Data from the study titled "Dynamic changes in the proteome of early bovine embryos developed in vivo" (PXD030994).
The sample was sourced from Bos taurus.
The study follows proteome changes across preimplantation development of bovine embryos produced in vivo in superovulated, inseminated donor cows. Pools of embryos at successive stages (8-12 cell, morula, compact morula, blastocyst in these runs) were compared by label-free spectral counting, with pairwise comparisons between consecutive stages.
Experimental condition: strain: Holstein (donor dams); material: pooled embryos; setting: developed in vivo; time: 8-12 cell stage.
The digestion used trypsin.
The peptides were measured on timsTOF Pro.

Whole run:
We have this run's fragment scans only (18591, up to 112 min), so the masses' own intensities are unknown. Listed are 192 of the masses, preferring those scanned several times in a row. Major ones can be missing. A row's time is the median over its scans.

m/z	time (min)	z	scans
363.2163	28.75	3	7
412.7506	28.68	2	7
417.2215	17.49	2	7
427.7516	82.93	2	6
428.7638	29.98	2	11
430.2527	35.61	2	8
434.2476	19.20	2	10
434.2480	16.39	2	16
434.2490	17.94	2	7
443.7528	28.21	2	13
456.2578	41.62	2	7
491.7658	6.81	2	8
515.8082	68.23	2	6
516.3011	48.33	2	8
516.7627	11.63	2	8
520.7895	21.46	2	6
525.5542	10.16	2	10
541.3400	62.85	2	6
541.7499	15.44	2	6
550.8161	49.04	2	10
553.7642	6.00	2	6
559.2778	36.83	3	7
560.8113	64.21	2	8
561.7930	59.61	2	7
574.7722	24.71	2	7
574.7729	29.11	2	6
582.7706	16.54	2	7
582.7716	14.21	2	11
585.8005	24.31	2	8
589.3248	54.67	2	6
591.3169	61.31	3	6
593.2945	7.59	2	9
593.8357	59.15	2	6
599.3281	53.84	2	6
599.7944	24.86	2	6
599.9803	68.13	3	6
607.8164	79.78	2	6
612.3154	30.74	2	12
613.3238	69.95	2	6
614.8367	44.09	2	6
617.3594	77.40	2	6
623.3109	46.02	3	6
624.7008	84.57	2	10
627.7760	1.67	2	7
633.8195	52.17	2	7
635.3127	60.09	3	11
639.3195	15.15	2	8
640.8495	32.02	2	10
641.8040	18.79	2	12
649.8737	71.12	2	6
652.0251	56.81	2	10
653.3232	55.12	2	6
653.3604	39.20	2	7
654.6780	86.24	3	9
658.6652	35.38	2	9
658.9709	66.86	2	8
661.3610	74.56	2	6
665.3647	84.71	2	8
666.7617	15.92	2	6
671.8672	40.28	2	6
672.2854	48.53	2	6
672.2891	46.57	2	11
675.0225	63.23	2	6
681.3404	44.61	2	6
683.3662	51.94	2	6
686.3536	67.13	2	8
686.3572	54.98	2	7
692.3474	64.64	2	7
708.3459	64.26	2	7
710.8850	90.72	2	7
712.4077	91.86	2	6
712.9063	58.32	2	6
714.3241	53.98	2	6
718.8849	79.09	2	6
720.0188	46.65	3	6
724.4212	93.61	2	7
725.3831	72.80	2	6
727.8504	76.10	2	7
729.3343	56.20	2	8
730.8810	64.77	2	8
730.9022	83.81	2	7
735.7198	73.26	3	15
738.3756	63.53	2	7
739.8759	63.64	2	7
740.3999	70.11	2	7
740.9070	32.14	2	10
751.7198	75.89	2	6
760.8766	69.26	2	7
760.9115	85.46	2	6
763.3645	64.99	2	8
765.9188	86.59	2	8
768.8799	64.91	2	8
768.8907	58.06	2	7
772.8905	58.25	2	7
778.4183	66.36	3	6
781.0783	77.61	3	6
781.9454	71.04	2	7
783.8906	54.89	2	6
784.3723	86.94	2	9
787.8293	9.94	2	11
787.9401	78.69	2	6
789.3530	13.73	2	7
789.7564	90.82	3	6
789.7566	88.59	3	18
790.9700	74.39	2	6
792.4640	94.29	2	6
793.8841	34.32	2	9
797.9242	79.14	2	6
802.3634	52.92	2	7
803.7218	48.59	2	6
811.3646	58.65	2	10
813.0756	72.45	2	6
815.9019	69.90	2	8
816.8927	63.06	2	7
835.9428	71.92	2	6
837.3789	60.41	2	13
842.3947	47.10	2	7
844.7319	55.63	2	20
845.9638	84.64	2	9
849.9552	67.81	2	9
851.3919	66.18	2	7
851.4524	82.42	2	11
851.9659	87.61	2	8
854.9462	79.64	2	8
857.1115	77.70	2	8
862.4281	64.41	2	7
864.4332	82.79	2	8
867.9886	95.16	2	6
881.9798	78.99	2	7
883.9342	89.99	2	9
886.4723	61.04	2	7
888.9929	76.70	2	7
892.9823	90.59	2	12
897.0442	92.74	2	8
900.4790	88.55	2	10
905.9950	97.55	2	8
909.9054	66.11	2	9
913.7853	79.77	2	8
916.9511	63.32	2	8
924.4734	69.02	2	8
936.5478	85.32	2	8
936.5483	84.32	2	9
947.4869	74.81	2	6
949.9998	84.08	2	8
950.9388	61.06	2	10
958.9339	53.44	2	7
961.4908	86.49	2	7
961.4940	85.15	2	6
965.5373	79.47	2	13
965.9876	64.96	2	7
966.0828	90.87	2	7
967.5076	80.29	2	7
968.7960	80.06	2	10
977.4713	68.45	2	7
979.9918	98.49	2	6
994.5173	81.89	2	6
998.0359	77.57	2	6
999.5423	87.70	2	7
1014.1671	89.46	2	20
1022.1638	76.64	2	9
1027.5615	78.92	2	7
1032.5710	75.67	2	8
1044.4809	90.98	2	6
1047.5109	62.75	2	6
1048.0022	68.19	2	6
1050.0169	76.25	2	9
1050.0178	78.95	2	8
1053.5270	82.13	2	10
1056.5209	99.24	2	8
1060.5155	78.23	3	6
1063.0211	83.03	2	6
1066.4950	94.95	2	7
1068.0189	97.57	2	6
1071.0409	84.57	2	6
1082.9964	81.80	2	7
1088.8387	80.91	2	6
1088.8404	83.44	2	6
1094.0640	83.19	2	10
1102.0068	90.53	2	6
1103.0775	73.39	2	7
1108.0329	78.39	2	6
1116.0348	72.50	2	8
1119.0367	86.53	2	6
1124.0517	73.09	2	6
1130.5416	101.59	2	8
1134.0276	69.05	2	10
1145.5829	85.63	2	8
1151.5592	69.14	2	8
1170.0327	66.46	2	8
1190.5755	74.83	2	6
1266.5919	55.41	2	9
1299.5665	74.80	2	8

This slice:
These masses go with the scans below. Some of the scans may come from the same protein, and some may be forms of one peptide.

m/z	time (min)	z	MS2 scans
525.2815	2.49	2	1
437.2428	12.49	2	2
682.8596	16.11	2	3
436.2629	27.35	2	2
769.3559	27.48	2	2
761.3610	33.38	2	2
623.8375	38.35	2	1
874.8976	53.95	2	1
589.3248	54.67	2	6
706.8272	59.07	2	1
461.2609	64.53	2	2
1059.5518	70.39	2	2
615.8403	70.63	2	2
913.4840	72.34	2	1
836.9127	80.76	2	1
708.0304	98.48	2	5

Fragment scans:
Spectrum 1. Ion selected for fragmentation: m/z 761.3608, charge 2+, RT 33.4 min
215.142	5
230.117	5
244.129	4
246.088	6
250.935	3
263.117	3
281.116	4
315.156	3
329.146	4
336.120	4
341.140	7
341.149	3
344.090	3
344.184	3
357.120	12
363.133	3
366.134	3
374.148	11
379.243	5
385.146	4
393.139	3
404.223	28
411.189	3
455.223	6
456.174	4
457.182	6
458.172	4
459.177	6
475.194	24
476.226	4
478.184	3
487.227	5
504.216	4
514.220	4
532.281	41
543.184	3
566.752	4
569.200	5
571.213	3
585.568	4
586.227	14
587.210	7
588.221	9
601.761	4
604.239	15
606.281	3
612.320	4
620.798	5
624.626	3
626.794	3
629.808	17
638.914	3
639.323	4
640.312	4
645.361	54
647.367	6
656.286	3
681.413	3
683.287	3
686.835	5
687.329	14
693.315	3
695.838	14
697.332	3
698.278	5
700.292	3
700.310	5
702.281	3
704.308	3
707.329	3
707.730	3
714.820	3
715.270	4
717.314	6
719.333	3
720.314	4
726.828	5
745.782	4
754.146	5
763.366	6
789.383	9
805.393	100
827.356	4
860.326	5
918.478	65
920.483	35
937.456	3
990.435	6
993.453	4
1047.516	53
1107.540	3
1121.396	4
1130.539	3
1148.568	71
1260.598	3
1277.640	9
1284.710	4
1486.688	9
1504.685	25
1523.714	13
Fragment ions:
404.223	y3 +TQR
532.281	y4 +Q
645.361	y5 +L
805.393	y6 +C(+57.02)
918.478	y7 +L
1047.516	y8 +E
1148.568	y9 +T
695.838	y11++ +NQ
246.088	b2 +MN
374.148	b3 +Q
475.194	b4 +T
604.239	b5 +E
717.314	b6 +L
990.435	b8 +C(+57.02)L
629.808	y10-H2O++
686.835	y11-H2O++
687.329	y11-NH3++
357.120	b3-NH3
457.182	b4-H2O
458.172	b4-NH3
586.227	b5-H2O
587.210	b5-NH3
700.292	b6-NH3
860.326	b7-NH3
Likeliest peptide: MNQTELC(+57.02)LQTQR
Estimated confidence: 0.99
Protein: NLR family pyrin domain containing 8 (NLRP8, E1BL33)

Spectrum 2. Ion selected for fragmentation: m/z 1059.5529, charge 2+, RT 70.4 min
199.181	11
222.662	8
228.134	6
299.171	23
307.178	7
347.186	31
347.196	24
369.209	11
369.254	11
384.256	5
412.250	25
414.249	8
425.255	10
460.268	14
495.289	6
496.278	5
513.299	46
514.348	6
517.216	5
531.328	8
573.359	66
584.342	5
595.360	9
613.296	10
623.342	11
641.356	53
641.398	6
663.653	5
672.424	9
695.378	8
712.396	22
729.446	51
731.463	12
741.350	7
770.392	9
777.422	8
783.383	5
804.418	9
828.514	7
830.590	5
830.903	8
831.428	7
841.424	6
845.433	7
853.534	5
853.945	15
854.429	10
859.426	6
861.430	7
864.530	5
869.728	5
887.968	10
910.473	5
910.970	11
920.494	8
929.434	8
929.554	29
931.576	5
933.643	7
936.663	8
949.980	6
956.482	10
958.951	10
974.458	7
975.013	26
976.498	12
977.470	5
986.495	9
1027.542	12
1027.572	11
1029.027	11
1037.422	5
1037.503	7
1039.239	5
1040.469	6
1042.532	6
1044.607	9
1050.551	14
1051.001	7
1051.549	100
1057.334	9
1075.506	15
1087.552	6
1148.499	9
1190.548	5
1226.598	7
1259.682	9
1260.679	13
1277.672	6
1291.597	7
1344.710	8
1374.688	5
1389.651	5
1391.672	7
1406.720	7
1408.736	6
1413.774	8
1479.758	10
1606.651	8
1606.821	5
Fragment ions:
347.196	y3 +AEK
460.268	y4 +L
573.359	y5 +L
672.424	y6 +V
729.446	y7 +G
828.514	y8 +V
929.554	y9 +T
1259.682	y12 +DTN
1406.720	y13 +M(+15.99)
853.945	y16++ +TQA
910.473	y17++ +L
299.171	b3 +AVQ
412.250	b4 +L
513.299	b5 +T
641.356	b6 +Q
712.396	b7 +A
859.426	b8 +M(+15.99)
974.458	b9 +D
1075.506	b10 +T
1389.651	b13 +NTV
845.433	y16-NH3++
495.289	b5-H2O
496.278	b5-NH3
623.342	b6-H2O
695.378	b7-NH3
841.424	b8-H2O
1226.598	b12-CH4SO
384.256	a4
1050.551	precursor-H2O++
228.134	internal VQ
1260.679	y12 13C
Likeliest peptide: AVQLTQAM(+15.99)DTNTVGVLLAEK
Estimated confidence: 0.99
Protein: Protein transport protein Sec31A (SEC31A, A0AAA9SZZ0)

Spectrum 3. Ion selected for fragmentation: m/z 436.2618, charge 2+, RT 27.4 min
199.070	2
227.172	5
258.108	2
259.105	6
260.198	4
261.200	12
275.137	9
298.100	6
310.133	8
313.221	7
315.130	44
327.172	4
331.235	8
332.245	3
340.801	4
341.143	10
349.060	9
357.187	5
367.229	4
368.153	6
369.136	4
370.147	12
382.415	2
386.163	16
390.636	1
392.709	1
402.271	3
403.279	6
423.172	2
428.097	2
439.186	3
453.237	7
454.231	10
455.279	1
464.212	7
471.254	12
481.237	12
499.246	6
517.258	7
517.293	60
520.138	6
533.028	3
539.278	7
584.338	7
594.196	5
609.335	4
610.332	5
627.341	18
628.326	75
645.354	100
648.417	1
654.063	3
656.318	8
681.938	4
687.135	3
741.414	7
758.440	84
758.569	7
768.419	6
Fragment ions:
260.198	y2 +LK
331.235	y3 +A
402.271	y4 +A
517.293	y5 +D
645.354	y6 +Q
758.440	y7 +L
227.172	b2 +LL
313.221	y3-H2O
627.341	y6-H2O
628.326	y6-NH3
741.414	y7-NH3
453.237	b4-NH3
258.108	internal DAA
315.130	internal QDA
386.163	internal QDAA
Likeliest peptide: LLQDAALK
Estimated confidence: 0.99
Protein: NLR family pyrin domain containing 8 (NLRP8, E1BL33)

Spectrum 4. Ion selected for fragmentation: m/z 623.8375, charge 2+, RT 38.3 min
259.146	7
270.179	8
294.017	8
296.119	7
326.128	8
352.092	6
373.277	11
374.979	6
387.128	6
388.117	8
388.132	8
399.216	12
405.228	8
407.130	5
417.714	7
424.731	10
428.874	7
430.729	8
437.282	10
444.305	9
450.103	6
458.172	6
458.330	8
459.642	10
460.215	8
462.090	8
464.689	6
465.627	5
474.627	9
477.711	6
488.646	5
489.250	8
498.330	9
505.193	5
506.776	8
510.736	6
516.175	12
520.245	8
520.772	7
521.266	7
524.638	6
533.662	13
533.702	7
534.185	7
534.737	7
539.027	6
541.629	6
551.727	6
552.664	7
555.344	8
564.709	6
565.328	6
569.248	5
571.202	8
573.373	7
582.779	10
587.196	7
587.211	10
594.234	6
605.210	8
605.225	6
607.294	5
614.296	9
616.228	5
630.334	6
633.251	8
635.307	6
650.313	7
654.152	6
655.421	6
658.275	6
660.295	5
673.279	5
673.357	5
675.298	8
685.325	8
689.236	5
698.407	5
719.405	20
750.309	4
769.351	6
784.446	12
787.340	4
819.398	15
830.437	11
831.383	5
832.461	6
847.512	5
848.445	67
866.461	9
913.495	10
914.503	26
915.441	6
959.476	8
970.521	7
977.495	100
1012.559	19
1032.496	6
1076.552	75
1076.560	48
Fragment ions:
373.277	y3 +LLK
719.405	y6 +M(+15.99)QA
848.445	y7 +E
424.731	y7++
977.495	y8 +E
489.250	y8++
1076.560	y9 +V
270.179	b3 +AVV
399.216	b4 +E
675.298	b6 +EM(+15.99)
555.344	y5-NH3
830.437	y7-H2O
913.495	y8-CH4SO
959.476	y8-H2O
1012.559	y9-CH4SO
505.193	internal VEEM(+15.99)
534.185	internal EEM(+15.99)Q
Likeliest peptide: AVVEEM(+15.99)QALLK
Estimated confidence: 0.99
Protein: Transducin beta-like protein 2 (TBL2, Q0P5H6)

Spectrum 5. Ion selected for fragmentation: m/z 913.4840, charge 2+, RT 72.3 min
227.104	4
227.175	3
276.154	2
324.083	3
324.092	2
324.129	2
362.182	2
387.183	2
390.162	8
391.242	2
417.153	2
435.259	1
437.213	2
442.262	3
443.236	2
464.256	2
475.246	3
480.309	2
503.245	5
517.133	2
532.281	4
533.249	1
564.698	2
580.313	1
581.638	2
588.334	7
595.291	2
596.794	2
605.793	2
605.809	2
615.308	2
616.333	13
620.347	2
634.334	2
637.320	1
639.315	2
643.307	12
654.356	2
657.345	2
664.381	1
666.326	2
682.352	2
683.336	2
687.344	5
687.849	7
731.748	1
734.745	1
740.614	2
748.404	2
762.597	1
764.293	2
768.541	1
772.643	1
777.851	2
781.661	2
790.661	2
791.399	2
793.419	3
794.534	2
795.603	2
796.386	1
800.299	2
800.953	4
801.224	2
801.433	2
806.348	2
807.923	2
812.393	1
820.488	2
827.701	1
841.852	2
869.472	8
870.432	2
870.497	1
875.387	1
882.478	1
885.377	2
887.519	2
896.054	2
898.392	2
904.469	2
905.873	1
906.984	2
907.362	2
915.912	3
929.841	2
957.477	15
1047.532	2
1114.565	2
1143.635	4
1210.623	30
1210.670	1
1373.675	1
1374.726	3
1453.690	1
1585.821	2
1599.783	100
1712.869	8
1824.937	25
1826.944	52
Fragment ions:
276.154	y2 +EK
533.249	y4 +QE
957.477	y8
1210.623	y11 +PGV
605.809	y11++
1373.675	y12 +Y
687.344	y12++
1599.783	y14 +PE
1712.869	y15 +L
227.175	b2 +LL
616.333	b5 +PEY
869.472	b8 +PGV
387.183	y3-H2O
615.308	y5-NH3
791.399	y14-H2O++
435.259	b4-H2O
588.334	a5
904.469	precursor-H2O++
390.162	internal PEY
503.245	internal LPEY
643.307	internal PEYPGV
687.849	y12++ 13C
Likeliest peptide: LLPEYPGVPLDVQEEK
Estimated confidence: 0.90
Protein: Dihydrofolate reductase (DHFR, P00376)

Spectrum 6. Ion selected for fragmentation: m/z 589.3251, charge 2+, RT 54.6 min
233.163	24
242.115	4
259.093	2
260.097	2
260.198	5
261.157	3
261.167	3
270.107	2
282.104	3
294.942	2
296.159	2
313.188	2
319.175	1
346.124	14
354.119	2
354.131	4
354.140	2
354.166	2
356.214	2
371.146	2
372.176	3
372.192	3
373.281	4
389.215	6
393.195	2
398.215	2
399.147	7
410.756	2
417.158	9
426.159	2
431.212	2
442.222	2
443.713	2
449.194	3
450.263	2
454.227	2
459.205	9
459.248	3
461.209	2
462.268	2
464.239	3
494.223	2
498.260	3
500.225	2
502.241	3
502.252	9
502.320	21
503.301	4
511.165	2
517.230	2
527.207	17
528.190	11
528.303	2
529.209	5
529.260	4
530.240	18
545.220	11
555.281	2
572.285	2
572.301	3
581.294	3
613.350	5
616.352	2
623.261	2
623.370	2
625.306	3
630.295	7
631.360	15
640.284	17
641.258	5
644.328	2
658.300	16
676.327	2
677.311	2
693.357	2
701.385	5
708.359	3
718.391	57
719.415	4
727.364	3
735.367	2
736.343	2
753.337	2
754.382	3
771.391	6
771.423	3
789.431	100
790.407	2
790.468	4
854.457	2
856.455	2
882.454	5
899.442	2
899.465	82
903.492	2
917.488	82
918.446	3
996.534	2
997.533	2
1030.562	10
Fragment ions:
260.198	y2 +LK
373.281	y3 +L
502.320	y4 +E
631.360	y5 +E
718.391	y6 +S
789.431	y7 +A
917.488	y8 +Q
459.248	y8++
1030.562	y9 +L
261.157	b2 +FL
389.215	b3 +Q
676.327	b6 +ASE
918.446	b8 +EL
613.350	y5-H2O
771.423	y7-H2O
899.465	y8-H2O
372.192	b3-NH3
233.163	a2
259.093	internal EE
346.124	internal SEE
354.166	internal EEL-H2O
356.214	internal ELL
372.176	internal EEL
417.158	internal ASEE
459.205	internal SEEL
Likeliest peptide: FLQASEELLK
Estimated confidence: 0.99
Protein: Nucleoside diphosphate kinase B (NME2, Q3T0Q4)

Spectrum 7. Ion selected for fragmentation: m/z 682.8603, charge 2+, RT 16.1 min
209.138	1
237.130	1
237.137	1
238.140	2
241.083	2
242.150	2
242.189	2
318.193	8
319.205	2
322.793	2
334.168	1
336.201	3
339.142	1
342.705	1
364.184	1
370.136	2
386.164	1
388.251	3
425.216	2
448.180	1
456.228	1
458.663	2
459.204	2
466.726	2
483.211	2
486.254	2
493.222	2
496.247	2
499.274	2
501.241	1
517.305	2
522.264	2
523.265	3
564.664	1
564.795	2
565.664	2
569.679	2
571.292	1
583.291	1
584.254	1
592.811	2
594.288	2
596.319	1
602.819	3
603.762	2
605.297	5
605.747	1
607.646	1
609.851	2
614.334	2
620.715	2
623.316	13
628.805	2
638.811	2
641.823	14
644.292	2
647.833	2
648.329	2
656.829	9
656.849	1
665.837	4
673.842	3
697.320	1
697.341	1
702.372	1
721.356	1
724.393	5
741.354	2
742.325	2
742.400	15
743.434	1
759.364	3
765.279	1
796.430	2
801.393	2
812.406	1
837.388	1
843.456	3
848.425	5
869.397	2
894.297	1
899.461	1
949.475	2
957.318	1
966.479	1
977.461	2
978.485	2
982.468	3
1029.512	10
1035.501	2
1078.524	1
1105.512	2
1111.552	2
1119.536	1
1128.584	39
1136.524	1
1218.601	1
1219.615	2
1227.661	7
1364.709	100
Fragment ions:
388.251	y3 +QLK
517.305	y4 +E
742.400	y6 +PQ
843.456	y7 +T
1029.512	y9 +GE
1128.584	y10 +V
564.795	y10++
1227.661	y11 +V
614.334	y11++
237.137	b2 +HV
336.201	b3 +V
522.264	b5 +GE
623.316	b6 +T
848.425	b8 +PQ
977.461	b9 +E
1105.512	b10 +Q
1218.601	b11 +L
724.393	y6-H2O
1111.552	y10-NH3
318.193	b3-H2O
605.297	b6-H2O
209.138	a2
673.842	precursor-H2O++
1364.709	precursor
386.164	internal QEQ
Likeliest peptide: HVVGETPQEQLK
Estimated confidence: 0.99
Protein: NLR family pyrin domain containing 8 (NLRP8, E1BL33)

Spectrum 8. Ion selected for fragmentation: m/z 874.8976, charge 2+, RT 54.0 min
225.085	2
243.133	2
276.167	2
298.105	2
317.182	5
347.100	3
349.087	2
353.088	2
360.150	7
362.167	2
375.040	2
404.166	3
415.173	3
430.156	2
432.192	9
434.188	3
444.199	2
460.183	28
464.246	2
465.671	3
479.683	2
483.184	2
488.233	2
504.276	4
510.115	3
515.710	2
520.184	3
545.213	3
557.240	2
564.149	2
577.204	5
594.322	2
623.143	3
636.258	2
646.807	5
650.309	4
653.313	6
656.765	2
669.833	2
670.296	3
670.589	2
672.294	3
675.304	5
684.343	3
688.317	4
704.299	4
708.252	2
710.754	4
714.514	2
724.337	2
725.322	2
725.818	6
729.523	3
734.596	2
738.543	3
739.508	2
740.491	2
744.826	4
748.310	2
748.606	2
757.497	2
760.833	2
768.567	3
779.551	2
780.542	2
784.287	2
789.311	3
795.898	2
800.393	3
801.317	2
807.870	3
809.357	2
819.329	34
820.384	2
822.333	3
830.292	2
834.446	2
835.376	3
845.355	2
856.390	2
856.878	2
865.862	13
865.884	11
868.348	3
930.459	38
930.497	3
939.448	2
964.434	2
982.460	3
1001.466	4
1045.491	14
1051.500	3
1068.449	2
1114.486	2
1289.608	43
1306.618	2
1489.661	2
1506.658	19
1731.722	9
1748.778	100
Fragment ions:
276.167	y2 +TR
504.276	y4 +DL
930.459	y9
1045.491	y10 +D
1289.608	y12 +PF
725.322	y13++ +C(+57.02)
1506.658	y14 +G
243.133	b2 +LE
460.183	b4 +GC(+57.02)
557.240	b5 +P
704.299	b6 +F
819.329	b7 +D
744.826	y14-H2O++
809.357	y15-H2O++
801.317	b7-H2O
432.192	a4
865.884	precursor-H2O++
1748.778	precursor
347.100	internal EGC(+57.02)
520.184	internal C(+57.02)PFD
Likeliest peptide: LEGC(+57.02)PFDPSNGADLTR
Estimated confidence: 0.99
Protein: NLR family pyrin domain containing 8 (NLRP8, E1BL33)

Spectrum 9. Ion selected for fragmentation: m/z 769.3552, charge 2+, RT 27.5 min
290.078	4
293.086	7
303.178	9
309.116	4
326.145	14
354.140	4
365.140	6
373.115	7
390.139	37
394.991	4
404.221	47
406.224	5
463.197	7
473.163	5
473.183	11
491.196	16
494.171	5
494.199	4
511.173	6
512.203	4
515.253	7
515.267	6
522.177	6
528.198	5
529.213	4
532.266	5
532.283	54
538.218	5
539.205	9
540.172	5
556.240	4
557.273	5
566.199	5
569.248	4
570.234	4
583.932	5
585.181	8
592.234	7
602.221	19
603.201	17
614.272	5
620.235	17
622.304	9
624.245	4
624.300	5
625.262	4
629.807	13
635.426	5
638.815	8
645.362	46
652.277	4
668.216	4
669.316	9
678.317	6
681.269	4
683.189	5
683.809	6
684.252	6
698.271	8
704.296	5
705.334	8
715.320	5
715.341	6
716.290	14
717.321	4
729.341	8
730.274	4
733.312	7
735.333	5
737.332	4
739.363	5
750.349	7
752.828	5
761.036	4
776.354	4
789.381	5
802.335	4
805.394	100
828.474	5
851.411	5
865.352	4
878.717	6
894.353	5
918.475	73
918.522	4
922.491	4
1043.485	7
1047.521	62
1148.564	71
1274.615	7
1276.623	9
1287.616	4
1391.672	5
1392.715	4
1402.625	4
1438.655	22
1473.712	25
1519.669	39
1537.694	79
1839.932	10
Relative to scan 1, this peptide measures about 15.99 Da heavier. Recurring here: that scan's y3, y4, y5, y6, y7, y8 and y9. Shifted by that mass: scan 1's b3 to 390.139, b5 to 620.235, b6 to 733.312.
Fragment ions:
303.178	y2 +QR
404.221	y3 +T
532.283	y4 +Q
645.362	y5 +L
805.394	y6 +C(+57.02)
918.475	y7 +L
1047.521	y8 +E
1148.564	y9 +T
1276.623	y10 +Q
638.815	y10++
390.139	b3 +M(+15.99)NQ
491.196	b4 +T
620.235	b5 +E
733.312	b6 +L
515.253	y4-NH3
515.267	y8-H2O++
629.807	y10-H2O++
326.145	b3-CH4SO
373.115	b3-NH3
473.183	b4-H2O
602.221	b5-H2O
603.201	b5-NH3
669.316	b6-CH4SO
716.290	b6-NH3
463.197	a4
592.234	a5
1537.694	precursor
Likeliest peptide: M(+15.99)NQTELC(+57.02)LQTQR
Estimated confidence: 0.99
Protein: NLR family pyrin domain containing 8 (NLRP8, E1BL33)

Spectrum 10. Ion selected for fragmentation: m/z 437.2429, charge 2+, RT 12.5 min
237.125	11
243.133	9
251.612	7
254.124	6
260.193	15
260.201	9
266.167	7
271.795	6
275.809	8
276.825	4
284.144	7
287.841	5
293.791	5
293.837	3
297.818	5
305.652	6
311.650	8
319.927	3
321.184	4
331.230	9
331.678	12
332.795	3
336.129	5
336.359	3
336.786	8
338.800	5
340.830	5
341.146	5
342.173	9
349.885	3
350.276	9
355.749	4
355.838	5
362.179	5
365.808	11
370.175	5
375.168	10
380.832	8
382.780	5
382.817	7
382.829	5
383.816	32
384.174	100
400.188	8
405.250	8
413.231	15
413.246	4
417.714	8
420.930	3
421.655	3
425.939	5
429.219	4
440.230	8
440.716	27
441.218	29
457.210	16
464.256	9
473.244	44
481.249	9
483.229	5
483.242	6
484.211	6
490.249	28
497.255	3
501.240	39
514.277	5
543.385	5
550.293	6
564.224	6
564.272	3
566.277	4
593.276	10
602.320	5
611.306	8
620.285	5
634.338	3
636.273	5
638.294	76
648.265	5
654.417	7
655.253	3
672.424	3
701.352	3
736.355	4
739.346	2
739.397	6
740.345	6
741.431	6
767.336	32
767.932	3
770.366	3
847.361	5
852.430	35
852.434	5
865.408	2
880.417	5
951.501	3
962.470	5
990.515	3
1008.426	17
Fragment ions:
260.193	y2 +LK
331.230	y3 +A
243.133	b2 +EL
429.219	b3 +W
Likeliest peptide: ELWNALK
Estimated confidence: 0.80
Protein: Multidrug resistance-associated protein 4 (LOC521568, A0A3Q1LXZ2), if the peptide is right

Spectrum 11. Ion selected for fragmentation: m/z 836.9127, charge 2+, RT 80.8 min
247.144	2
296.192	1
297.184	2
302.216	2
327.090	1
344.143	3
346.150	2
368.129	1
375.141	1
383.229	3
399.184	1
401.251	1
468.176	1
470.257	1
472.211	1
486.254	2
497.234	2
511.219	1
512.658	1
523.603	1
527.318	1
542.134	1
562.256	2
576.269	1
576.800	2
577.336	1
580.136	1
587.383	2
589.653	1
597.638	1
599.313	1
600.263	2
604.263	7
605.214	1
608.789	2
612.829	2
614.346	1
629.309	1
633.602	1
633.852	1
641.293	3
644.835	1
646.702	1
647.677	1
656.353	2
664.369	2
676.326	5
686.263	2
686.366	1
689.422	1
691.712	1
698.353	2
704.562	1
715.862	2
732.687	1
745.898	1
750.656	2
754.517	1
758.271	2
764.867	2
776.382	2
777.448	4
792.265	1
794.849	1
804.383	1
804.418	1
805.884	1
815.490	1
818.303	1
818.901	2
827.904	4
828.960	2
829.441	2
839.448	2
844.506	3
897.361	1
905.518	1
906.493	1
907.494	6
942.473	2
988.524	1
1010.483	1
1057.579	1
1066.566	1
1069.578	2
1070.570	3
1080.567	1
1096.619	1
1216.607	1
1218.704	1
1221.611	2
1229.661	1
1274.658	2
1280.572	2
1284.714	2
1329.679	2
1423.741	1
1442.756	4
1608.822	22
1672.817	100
Fragment ions:
664.369	y5
777.448	y6 +I
906.493	y7 +E
1069.578	y8 +Y
1216.607	y9 +M(+15.99)
608.789	y9++
1329.679	y10 +I
1442.756	y11 +I
344.143	b3 +DDI
604.263	b5 +IM(+15.99)
1280.572	b10
576.800	y9-CH4SO++
656.353	y10-H2O++
576.269	a5
827.904	precursor-H2O++
1672.817	precursor
Likeliest peptide: DDIIM(+15.99)YEIRDVFK
Estimated confidence: 0.90
Protein: Sorting and assembly machinery component 50 homolog (SAMM50, Q2HJ55)

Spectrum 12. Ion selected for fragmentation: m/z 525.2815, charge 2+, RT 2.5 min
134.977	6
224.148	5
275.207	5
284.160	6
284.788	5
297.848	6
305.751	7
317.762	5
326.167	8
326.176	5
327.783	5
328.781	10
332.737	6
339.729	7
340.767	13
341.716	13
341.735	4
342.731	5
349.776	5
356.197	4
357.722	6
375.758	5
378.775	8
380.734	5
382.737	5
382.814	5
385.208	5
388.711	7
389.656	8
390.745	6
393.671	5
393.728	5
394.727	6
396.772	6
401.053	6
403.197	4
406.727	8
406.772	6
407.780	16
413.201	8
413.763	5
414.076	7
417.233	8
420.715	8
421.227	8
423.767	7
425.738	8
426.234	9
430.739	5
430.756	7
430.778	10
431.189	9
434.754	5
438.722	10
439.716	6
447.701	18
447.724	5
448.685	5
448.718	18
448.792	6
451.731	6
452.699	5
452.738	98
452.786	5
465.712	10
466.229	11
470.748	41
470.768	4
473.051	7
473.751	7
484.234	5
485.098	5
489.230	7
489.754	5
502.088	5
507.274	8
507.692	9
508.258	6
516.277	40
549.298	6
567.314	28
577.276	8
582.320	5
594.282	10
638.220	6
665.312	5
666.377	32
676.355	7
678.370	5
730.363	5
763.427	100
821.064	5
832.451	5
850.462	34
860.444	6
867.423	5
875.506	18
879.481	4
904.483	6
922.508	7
Fragment ions:
275.207	y2 +KK
567.314	y4 +EY
284.160	y4++
666.377	y5 +V
763.427	y6 +P
850.462	y7 +S
425.738	y7++
549.298	y4-H2O
832.451	y7-H2O
904.483	y8-NH3
452.738	y8-NH3++
466.229	b5-NH3
594.282	b6-H2O
516.277	precursor-H2O++
326.167	internal PVE
413.201	internal SPVE
489.230	internal PVEY
Likeliest peptide: QASPVEYKK
Estimated confidence: 0.95
Protein: Calnexin (CANX, A7Z066)

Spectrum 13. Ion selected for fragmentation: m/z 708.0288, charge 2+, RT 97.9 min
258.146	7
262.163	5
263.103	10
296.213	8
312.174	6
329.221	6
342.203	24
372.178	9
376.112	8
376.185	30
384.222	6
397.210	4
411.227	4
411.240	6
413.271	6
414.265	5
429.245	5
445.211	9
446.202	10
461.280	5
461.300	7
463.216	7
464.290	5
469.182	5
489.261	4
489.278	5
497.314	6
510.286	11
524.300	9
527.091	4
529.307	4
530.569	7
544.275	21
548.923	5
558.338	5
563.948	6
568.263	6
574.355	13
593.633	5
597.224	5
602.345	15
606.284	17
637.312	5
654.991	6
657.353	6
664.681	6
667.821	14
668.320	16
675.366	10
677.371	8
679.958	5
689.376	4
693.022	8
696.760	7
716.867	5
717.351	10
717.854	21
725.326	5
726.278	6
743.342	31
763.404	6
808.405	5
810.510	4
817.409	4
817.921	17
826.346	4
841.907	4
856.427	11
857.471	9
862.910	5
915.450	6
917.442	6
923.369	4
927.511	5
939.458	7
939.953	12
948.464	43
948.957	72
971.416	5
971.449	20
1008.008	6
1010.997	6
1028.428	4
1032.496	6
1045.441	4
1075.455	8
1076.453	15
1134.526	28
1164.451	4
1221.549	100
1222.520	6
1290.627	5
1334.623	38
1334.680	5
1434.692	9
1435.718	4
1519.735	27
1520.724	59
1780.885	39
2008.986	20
Fragment ions: -
Likeliest peptide: unidentified
Seems to contain ions of: LLDFISVLSYDLHGSWEK/3 at m/z 708.03, with b3 342.203, y5 606.284, y6 743.342, y7 856.427, y9 1134.526, y10 1221.549, y15 1780.885

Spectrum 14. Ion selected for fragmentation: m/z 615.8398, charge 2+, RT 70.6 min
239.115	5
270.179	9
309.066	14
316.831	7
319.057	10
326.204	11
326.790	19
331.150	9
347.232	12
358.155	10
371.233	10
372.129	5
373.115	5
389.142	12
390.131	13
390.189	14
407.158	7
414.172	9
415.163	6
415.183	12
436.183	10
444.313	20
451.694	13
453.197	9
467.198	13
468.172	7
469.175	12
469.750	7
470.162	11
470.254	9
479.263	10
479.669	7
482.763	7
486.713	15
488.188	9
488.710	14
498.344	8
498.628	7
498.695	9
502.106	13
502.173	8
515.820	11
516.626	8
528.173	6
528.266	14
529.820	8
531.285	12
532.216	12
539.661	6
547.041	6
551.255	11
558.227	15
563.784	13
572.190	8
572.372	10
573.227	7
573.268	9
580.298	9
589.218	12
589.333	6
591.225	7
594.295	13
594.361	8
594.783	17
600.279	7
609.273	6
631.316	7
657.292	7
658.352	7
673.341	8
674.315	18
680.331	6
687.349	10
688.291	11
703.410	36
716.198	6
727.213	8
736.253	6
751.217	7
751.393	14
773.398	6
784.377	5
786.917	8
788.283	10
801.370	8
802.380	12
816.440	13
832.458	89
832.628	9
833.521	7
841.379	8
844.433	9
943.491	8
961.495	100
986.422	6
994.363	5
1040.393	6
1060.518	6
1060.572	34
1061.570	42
Relative to scan 4, this peptide measures about 16.00 Da lighter. The peaks in common include scan 4's b3. Moved by the same mass: that scan's y6 to 703.410, y7 to 832.458, y8 to 961.495, y9 to 1060.572.
Fragment ions:
444.313	y4
572.372	y5 +Q
703.410	y6 +M
832.458	y7 +E
961.495	y8 +E
1060.572	y9 +V
270.179	b3 +AVV
528.266	b5 +EE
943.491	y8-H2O
841.379	b8-NH3
358.155	internal VEE
390.131	internal EEM
1061.570	y9 13C
Likeliest peptide: AVVEEMQALLK
Estimated confidence: 0.99
Protein: Transducin beta-like protein 2 (TBL2, Q0P5H6)

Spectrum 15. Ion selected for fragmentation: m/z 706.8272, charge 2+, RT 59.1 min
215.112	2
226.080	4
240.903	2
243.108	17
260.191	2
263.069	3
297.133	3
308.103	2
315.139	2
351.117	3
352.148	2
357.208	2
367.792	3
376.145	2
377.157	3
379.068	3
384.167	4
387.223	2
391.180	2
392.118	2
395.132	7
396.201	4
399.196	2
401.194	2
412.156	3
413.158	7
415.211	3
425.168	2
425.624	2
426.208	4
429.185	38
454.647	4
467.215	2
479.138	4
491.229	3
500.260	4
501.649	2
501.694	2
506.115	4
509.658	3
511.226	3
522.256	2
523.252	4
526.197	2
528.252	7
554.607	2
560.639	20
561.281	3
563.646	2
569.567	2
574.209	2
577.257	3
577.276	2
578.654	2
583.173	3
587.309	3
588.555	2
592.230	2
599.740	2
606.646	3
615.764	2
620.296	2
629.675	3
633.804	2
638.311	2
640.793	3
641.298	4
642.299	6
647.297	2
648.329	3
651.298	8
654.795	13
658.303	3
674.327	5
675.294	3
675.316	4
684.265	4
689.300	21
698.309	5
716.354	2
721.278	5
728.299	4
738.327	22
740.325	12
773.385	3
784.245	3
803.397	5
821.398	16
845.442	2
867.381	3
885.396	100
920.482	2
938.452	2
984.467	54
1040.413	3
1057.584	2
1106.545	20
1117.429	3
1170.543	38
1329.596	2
Fragment ions:
522.256	y4
651.298	y5 +E
738.327	y6 +S
885.396	y7 +F
984.467	y8 +V
1170.543	y9 +W
243.108	b2 +NQ
429.185	b3 +W
528.252	b4 +V
675.316	b5 +F
357.208	y3-H2O
674.327	y6-CH4SO
821.398	y7-CH4SO
867.381	y7-H2O
1106.545	y9-CH4SO
577.257	y9-NH3++
640.793	y10-H2O++
226.080	b2-NH3
412.156	b3-NH3
511.226	b4-NH3
215.112	a2
401.194	a3
500.260	a4
698.309	precursor-NH3++
263.069	internal M(+15.99)D
479.138	internal SEM(+15.99)D
561.281	internal QWVF
641.298	y10-H2O++ 13C
Likeliest peptide: NQWVFSEM(+15.99)DLK
Estimated confidence: 0.99
Protein: NLR family pyrin domain containing 8 (NLRP8, E1BL33)

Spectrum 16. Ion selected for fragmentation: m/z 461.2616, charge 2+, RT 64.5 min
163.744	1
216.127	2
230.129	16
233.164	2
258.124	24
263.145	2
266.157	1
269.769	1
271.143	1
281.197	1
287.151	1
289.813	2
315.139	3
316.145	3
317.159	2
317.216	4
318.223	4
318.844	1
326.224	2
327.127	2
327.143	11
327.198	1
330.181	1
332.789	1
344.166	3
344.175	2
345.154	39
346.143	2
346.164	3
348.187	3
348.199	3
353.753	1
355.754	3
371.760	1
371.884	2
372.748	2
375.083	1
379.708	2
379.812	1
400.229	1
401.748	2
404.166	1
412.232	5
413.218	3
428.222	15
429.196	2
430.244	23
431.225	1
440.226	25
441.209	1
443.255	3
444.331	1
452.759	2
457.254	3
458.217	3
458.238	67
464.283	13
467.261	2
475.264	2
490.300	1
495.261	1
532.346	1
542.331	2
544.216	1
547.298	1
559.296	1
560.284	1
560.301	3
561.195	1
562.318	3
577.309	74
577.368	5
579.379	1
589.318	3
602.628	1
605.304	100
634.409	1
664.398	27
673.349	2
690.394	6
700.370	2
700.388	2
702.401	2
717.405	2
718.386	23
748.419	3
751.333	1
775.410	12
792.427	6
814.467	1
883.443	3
Fragment ions:
317.216	y3 +LGK
464.283	y4 +F
458.238	b4
605.304	b5 +F
718.386	b6 +L
775.410	b7 +G
440.226	b4-H2O
441.209	b4-NH3
700.388	b6-H2O
430.244	a4
577.309	a5
690.394	a6
327.198	internal LVN
Likeliest peptide: MLVNFLGK
Estimated confidence: 0.55
Protein: Olfactory receptor (OR5H36, A0A3Q1LMP1), if the peptide is right

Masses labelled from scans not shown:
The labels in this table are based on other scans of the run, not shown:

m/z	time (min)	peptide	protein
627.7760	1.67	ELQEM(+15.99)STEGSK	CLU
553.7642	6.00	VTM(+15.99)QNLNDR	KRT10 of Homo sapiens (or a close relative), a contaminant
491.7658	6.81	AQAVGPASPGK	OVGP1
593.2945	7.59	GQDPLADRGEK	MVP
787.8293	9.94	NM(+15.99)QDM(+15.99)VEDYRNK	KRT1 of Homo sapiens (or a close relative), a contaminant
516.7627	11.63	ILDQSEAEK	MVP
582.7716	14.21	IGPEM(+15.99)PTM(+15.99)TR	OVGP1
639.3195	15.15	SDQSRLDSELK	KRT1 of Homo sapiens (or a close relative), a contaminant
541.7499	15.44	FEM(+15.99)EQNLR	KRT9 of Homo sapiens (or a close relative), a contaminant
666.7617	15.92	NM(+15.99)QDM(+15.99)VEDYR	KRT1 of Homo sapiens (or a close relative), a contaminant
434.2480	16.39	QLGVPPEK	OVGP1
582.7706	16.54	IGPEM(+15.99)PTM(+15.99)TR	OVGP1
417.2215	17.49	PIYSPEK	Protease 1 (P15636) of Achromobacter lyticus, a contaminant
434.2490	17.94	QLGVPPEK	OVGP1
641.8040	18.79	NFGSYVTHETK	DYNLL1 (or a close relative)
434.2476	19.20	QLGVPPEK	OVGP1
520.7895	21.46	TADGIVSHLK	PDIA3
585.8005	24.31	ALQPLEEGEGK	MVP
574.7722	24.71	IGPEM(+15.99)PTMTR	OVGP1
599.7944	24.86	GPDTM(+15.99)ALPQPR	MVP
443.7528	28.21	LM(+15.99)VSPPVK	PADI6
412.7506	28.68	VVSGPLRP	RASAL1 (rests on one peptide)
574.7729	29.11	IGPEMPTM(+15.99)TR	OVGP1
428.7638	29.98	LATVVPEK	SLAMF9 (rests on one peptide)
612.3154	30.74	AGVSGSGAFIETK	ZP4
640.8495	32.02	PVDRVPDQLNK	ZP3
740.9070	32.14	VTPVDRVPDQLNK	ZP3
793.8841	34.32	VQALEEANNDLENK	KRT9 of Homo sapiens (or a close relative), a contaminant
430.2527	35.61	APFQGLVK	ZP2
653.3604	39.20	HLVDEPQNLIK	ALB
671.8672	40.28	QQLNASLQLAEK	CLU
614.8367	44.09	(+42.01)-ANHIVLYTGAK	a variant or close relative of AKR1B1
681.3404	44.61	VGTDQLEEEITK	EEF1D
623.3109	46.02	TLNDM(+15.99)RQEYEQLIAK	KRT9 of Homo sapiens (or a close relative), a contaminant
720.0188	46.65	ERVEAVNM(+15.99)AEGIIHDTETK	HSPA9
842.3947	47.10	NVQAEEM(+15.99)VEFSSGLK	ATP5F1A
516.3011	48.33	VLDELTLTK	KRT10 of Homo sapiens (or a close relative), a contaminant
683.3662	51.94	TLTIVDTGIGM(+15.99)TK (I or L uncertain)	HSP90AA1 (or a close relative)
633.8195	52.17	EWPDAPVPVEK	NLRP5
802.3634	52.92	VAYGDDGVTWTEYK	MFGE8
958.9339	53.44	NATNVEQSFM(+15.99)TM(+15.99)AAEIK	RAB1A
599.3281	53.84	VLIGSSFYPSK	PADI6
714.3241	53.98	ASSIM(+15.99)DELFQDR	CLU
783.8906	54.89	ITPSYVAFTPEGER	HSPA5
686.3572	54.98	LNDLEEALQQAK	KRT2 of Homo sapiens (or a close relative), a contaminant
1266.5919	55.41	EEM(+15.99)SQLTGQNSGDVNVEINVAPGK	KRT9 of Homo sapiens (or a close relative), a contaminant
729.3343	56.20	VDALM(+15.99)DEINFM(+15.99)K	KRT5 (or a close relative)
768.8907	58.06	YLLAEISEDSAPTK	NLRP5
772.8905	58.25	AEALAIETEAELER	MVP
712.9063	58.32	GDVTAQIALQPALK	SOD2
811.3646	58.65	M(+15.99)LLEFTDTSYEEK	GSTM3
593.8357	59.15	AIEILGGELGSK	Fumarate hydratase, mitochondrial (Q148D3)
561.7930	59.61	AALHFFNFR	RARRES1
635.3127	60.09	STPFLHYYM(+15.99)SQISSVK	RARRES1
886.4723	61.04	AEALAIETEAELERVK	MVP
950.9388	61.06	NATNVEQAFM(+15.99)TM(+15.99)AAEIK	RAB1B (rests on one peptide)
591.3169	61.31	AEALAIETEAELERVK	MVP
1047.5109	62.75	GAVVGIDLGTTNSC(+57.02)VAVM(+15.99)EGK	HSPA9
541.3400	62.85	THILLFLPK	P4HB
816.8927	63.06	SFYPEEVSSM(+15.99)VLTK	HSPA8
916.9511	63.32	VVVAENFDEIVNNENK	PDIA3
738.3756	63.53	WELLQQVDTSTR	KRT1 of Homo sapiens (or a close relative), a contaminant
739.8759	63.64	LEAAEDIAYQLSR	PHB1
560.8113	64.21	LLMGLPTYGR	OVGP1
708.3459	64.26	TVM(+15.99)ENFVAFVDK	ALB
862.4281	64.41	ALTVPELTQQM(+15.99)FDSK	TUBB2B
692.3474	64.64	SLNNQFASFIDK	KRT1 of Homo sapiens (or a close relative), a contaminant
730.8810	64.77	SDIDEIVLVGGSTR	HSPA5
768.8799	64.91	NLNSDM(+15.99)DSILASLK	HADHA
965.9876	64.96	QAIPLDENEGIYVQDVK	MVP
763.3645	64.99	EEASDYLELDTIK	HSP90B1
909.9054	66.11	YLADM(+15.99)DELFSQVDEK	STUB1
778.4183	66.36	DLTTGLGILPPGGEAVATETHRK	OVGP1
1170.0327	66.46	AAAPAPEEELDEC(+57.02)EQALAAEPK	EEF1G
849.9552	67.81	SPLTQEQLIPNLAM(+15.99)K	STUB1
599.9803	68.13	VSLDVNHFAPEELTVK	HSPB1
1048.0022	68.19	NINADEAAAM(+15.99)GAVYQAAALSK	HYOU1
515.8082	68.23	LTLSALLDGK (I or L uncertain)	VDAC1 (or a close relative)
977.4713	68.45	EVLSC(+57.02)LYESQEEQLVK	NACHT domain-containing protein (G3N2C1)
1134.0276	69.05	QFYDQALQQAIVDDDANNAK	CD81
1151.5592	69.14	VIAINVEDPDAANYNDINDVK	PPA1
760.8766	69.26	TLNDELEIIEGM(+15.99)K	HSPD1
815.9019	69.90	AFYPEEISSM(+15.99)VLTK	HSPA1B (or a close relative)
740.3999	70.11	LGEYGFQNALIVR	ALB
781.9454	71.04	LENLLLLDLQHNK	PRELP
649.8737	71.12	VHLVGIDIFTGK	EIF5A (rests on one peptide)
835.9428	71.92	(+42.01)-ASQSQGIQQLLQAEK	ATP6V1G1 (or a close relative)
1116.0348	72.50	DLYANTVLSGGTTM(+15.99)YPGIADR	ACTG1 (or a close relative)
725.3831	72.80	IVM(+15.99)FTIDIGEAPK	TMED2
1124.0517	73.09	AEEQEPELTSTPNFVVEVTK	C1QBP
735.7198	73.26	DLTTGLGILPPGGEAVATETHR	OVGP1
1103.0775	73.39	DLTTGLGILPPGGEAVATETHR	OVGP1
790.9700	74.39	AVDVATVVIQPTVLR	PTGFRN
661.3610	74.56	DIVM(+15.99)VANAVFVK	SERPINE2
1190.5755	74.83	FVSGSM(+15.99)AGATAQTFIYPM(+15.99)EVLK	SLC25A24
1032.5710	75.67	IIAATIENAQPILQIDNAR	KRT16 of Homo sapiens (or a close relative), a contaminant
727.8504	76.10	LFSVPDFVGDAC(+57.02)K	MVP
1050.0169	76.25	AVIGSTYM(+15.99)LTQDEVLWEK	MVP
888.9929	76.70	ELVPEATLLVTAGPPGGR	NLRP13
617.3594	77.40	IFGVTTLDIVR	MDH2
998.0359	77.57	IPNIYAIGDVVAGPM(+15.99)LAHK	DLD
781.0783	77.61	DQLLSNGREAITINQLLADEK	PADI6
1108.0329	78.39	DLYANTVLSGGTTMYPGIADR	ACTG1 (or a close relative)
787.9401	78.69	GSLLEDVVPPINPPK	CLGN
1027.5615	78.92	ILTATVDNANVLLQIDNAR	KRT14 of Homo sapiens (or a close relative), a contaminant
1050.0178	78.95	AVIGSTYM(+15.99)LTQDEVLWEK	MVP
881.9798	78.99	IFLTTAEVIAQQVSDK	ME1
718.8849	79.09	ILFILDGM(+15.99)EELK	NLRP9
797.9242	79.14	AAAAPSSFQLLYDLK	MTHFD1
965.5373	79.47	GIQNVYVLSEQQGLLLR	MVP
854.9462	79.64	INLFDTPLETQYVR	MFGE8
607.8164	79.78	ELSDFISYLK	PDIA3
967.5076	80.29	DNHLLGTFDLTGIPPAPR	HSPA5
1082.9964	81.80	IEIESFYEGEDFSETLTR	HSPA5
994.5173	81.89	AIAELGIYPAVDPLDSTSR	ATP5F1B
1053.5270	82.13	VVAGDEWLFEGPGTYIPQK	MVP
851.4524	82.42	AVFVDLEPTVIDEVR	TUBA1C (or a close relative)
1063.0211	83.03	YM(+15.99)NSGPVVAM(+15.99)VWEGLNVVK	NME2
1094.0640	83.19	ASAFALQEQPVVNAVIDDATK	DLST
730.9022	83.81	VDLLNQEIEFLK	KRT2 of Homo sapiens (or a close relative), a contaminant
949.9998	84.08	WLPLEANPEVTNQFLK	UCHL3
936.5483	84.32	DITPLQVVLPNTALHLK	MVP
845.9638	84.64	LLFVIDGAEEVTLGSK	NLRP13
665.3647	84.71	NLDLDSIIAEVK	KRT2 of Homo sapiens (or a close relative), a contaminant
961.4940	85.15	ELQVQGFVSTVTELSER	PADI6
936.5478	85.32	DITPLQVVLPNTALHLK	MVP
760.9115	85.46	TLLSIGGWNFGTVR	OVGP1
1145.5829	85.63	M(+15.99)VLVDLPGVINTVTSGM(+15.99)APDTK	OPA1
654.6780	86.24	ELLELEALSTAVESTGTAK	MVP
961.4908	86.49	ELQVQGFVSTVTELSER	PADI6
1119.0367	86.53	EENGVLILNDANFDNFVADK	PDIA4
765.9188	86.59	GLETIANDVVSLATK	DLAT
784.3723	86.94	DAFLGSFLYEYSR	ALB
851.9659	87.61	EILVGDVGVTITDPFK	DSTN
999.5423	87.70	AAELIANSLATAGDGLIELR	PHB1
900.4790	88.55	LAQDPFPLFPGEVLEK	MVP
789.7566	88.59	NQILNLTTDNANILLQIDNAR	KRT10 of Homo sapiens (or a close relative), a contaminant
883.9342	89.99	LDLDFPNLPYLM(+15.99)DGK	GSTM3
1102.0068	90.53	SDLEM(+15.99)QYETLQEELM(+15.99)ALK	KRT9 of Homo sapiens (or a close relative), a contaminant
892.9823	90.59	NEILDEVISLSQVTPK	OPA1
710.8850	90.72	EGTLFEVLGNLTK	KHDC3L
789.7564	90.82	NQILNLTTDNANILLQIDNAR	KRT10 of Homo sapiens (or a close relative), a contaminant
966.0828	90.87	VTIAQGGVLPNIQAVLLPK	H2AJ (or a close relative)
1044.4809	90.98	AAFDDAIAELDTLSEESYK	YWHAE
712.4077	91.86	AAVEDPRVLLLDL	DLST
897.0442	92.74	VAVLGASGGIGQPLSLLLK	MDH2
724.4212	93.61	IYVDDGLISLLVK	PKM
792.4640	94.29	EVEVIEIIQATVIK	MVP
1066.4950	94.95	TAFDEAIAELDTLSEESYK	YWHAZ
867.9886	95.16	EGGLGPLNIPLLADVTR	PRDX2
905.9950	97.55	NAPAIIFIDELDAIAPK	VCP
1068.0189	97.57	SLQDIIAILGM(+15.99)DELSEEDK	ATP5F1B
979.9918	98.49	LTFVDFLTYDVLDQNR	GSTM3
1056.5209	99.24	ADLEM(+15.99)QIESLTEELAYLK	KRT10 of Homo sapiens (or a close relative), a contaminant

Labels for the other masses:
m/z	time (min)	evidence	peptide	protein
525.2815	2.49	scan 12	QASPVEYKK	CANX
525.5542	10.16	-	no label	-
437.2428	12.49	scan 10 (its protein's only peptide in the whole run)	ELWNALK (uncertain)	Multidrug resistance-associated protein 4 (A0A3Q1LXZ2), if the peptide is right (rests on one peptide)
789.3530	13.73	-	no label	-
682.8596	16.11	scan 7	HVVGETPQEQLK	NLRP8
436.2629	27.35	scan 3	LLQDAALK	NLRP8
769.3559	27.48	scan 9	M(+15.99)NQTELC(+57.02)LQTQR	NLRP8
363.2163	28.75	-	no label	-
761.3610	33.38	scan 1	MNQTELC(+57.02)LQTQR	NLRP8
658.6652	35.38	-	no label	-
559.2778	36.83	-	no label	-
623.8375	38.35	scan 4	AVVEEM(+15.99)QALLK	TBL2
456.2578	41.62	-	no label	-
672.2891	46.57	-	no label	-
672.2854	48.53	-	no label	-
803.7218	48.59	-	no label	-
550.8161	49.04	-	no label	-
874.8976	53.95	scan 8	LEGC(+57.02)PFDPSNGADLTR	NLRP8
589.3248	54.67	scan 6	FLQASEELLK	NME2
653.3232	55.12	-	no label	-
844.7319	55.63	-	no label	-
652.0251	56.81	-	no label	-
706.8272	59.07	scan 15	NQWVFSEM(+15.99)DLK	NLRP8
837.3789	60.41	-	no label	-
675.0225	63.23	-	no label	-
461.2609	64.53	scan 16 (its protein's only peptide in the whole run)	MLVNFLGK (uncertain)	OR5H36, if the peptide is right (rests on one peptide)
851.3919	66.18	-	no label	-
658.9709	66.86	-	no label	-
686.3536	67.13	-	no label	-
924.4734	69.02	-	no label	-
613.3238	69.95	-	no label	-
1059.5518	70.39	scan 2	AVQLTQAM(+15.99)DTNTVGVLLAEK	SEC31A
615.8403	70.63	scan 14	AVVEEMQALLK	TBL2
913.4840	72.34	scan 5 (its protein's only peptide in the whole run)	LLPEYPGVPLDVQEEK	DHFR (rests on one peptide)
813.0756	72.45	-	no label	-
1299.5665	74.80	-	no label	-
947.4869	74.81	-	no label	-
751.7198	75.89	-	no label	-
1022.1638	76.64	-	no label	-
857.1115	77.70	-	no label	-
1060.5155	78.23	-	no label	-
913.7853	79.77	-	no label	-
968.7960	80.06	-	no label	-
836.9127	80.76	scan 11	DDIIM(+15.99)YEIRDVFK	SAMM50
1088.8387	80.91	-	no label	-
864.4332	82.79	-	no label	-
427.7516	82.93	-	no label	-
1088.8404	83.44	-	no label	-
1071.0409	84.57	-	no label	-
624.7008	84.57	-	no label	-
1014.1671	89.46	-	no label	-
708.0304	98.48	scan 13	no label	-
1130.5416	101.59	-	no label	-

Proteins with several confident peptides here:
- Scans 1, 3, 7, 8, 9 and 15: 5 peptides of NLR family pyrin domain containing 8 (NLRP8, E1BL33). These scans cover residues 110-121, 443-454, 467-477, 797-812 and 1003-1010 of its 1061 residues.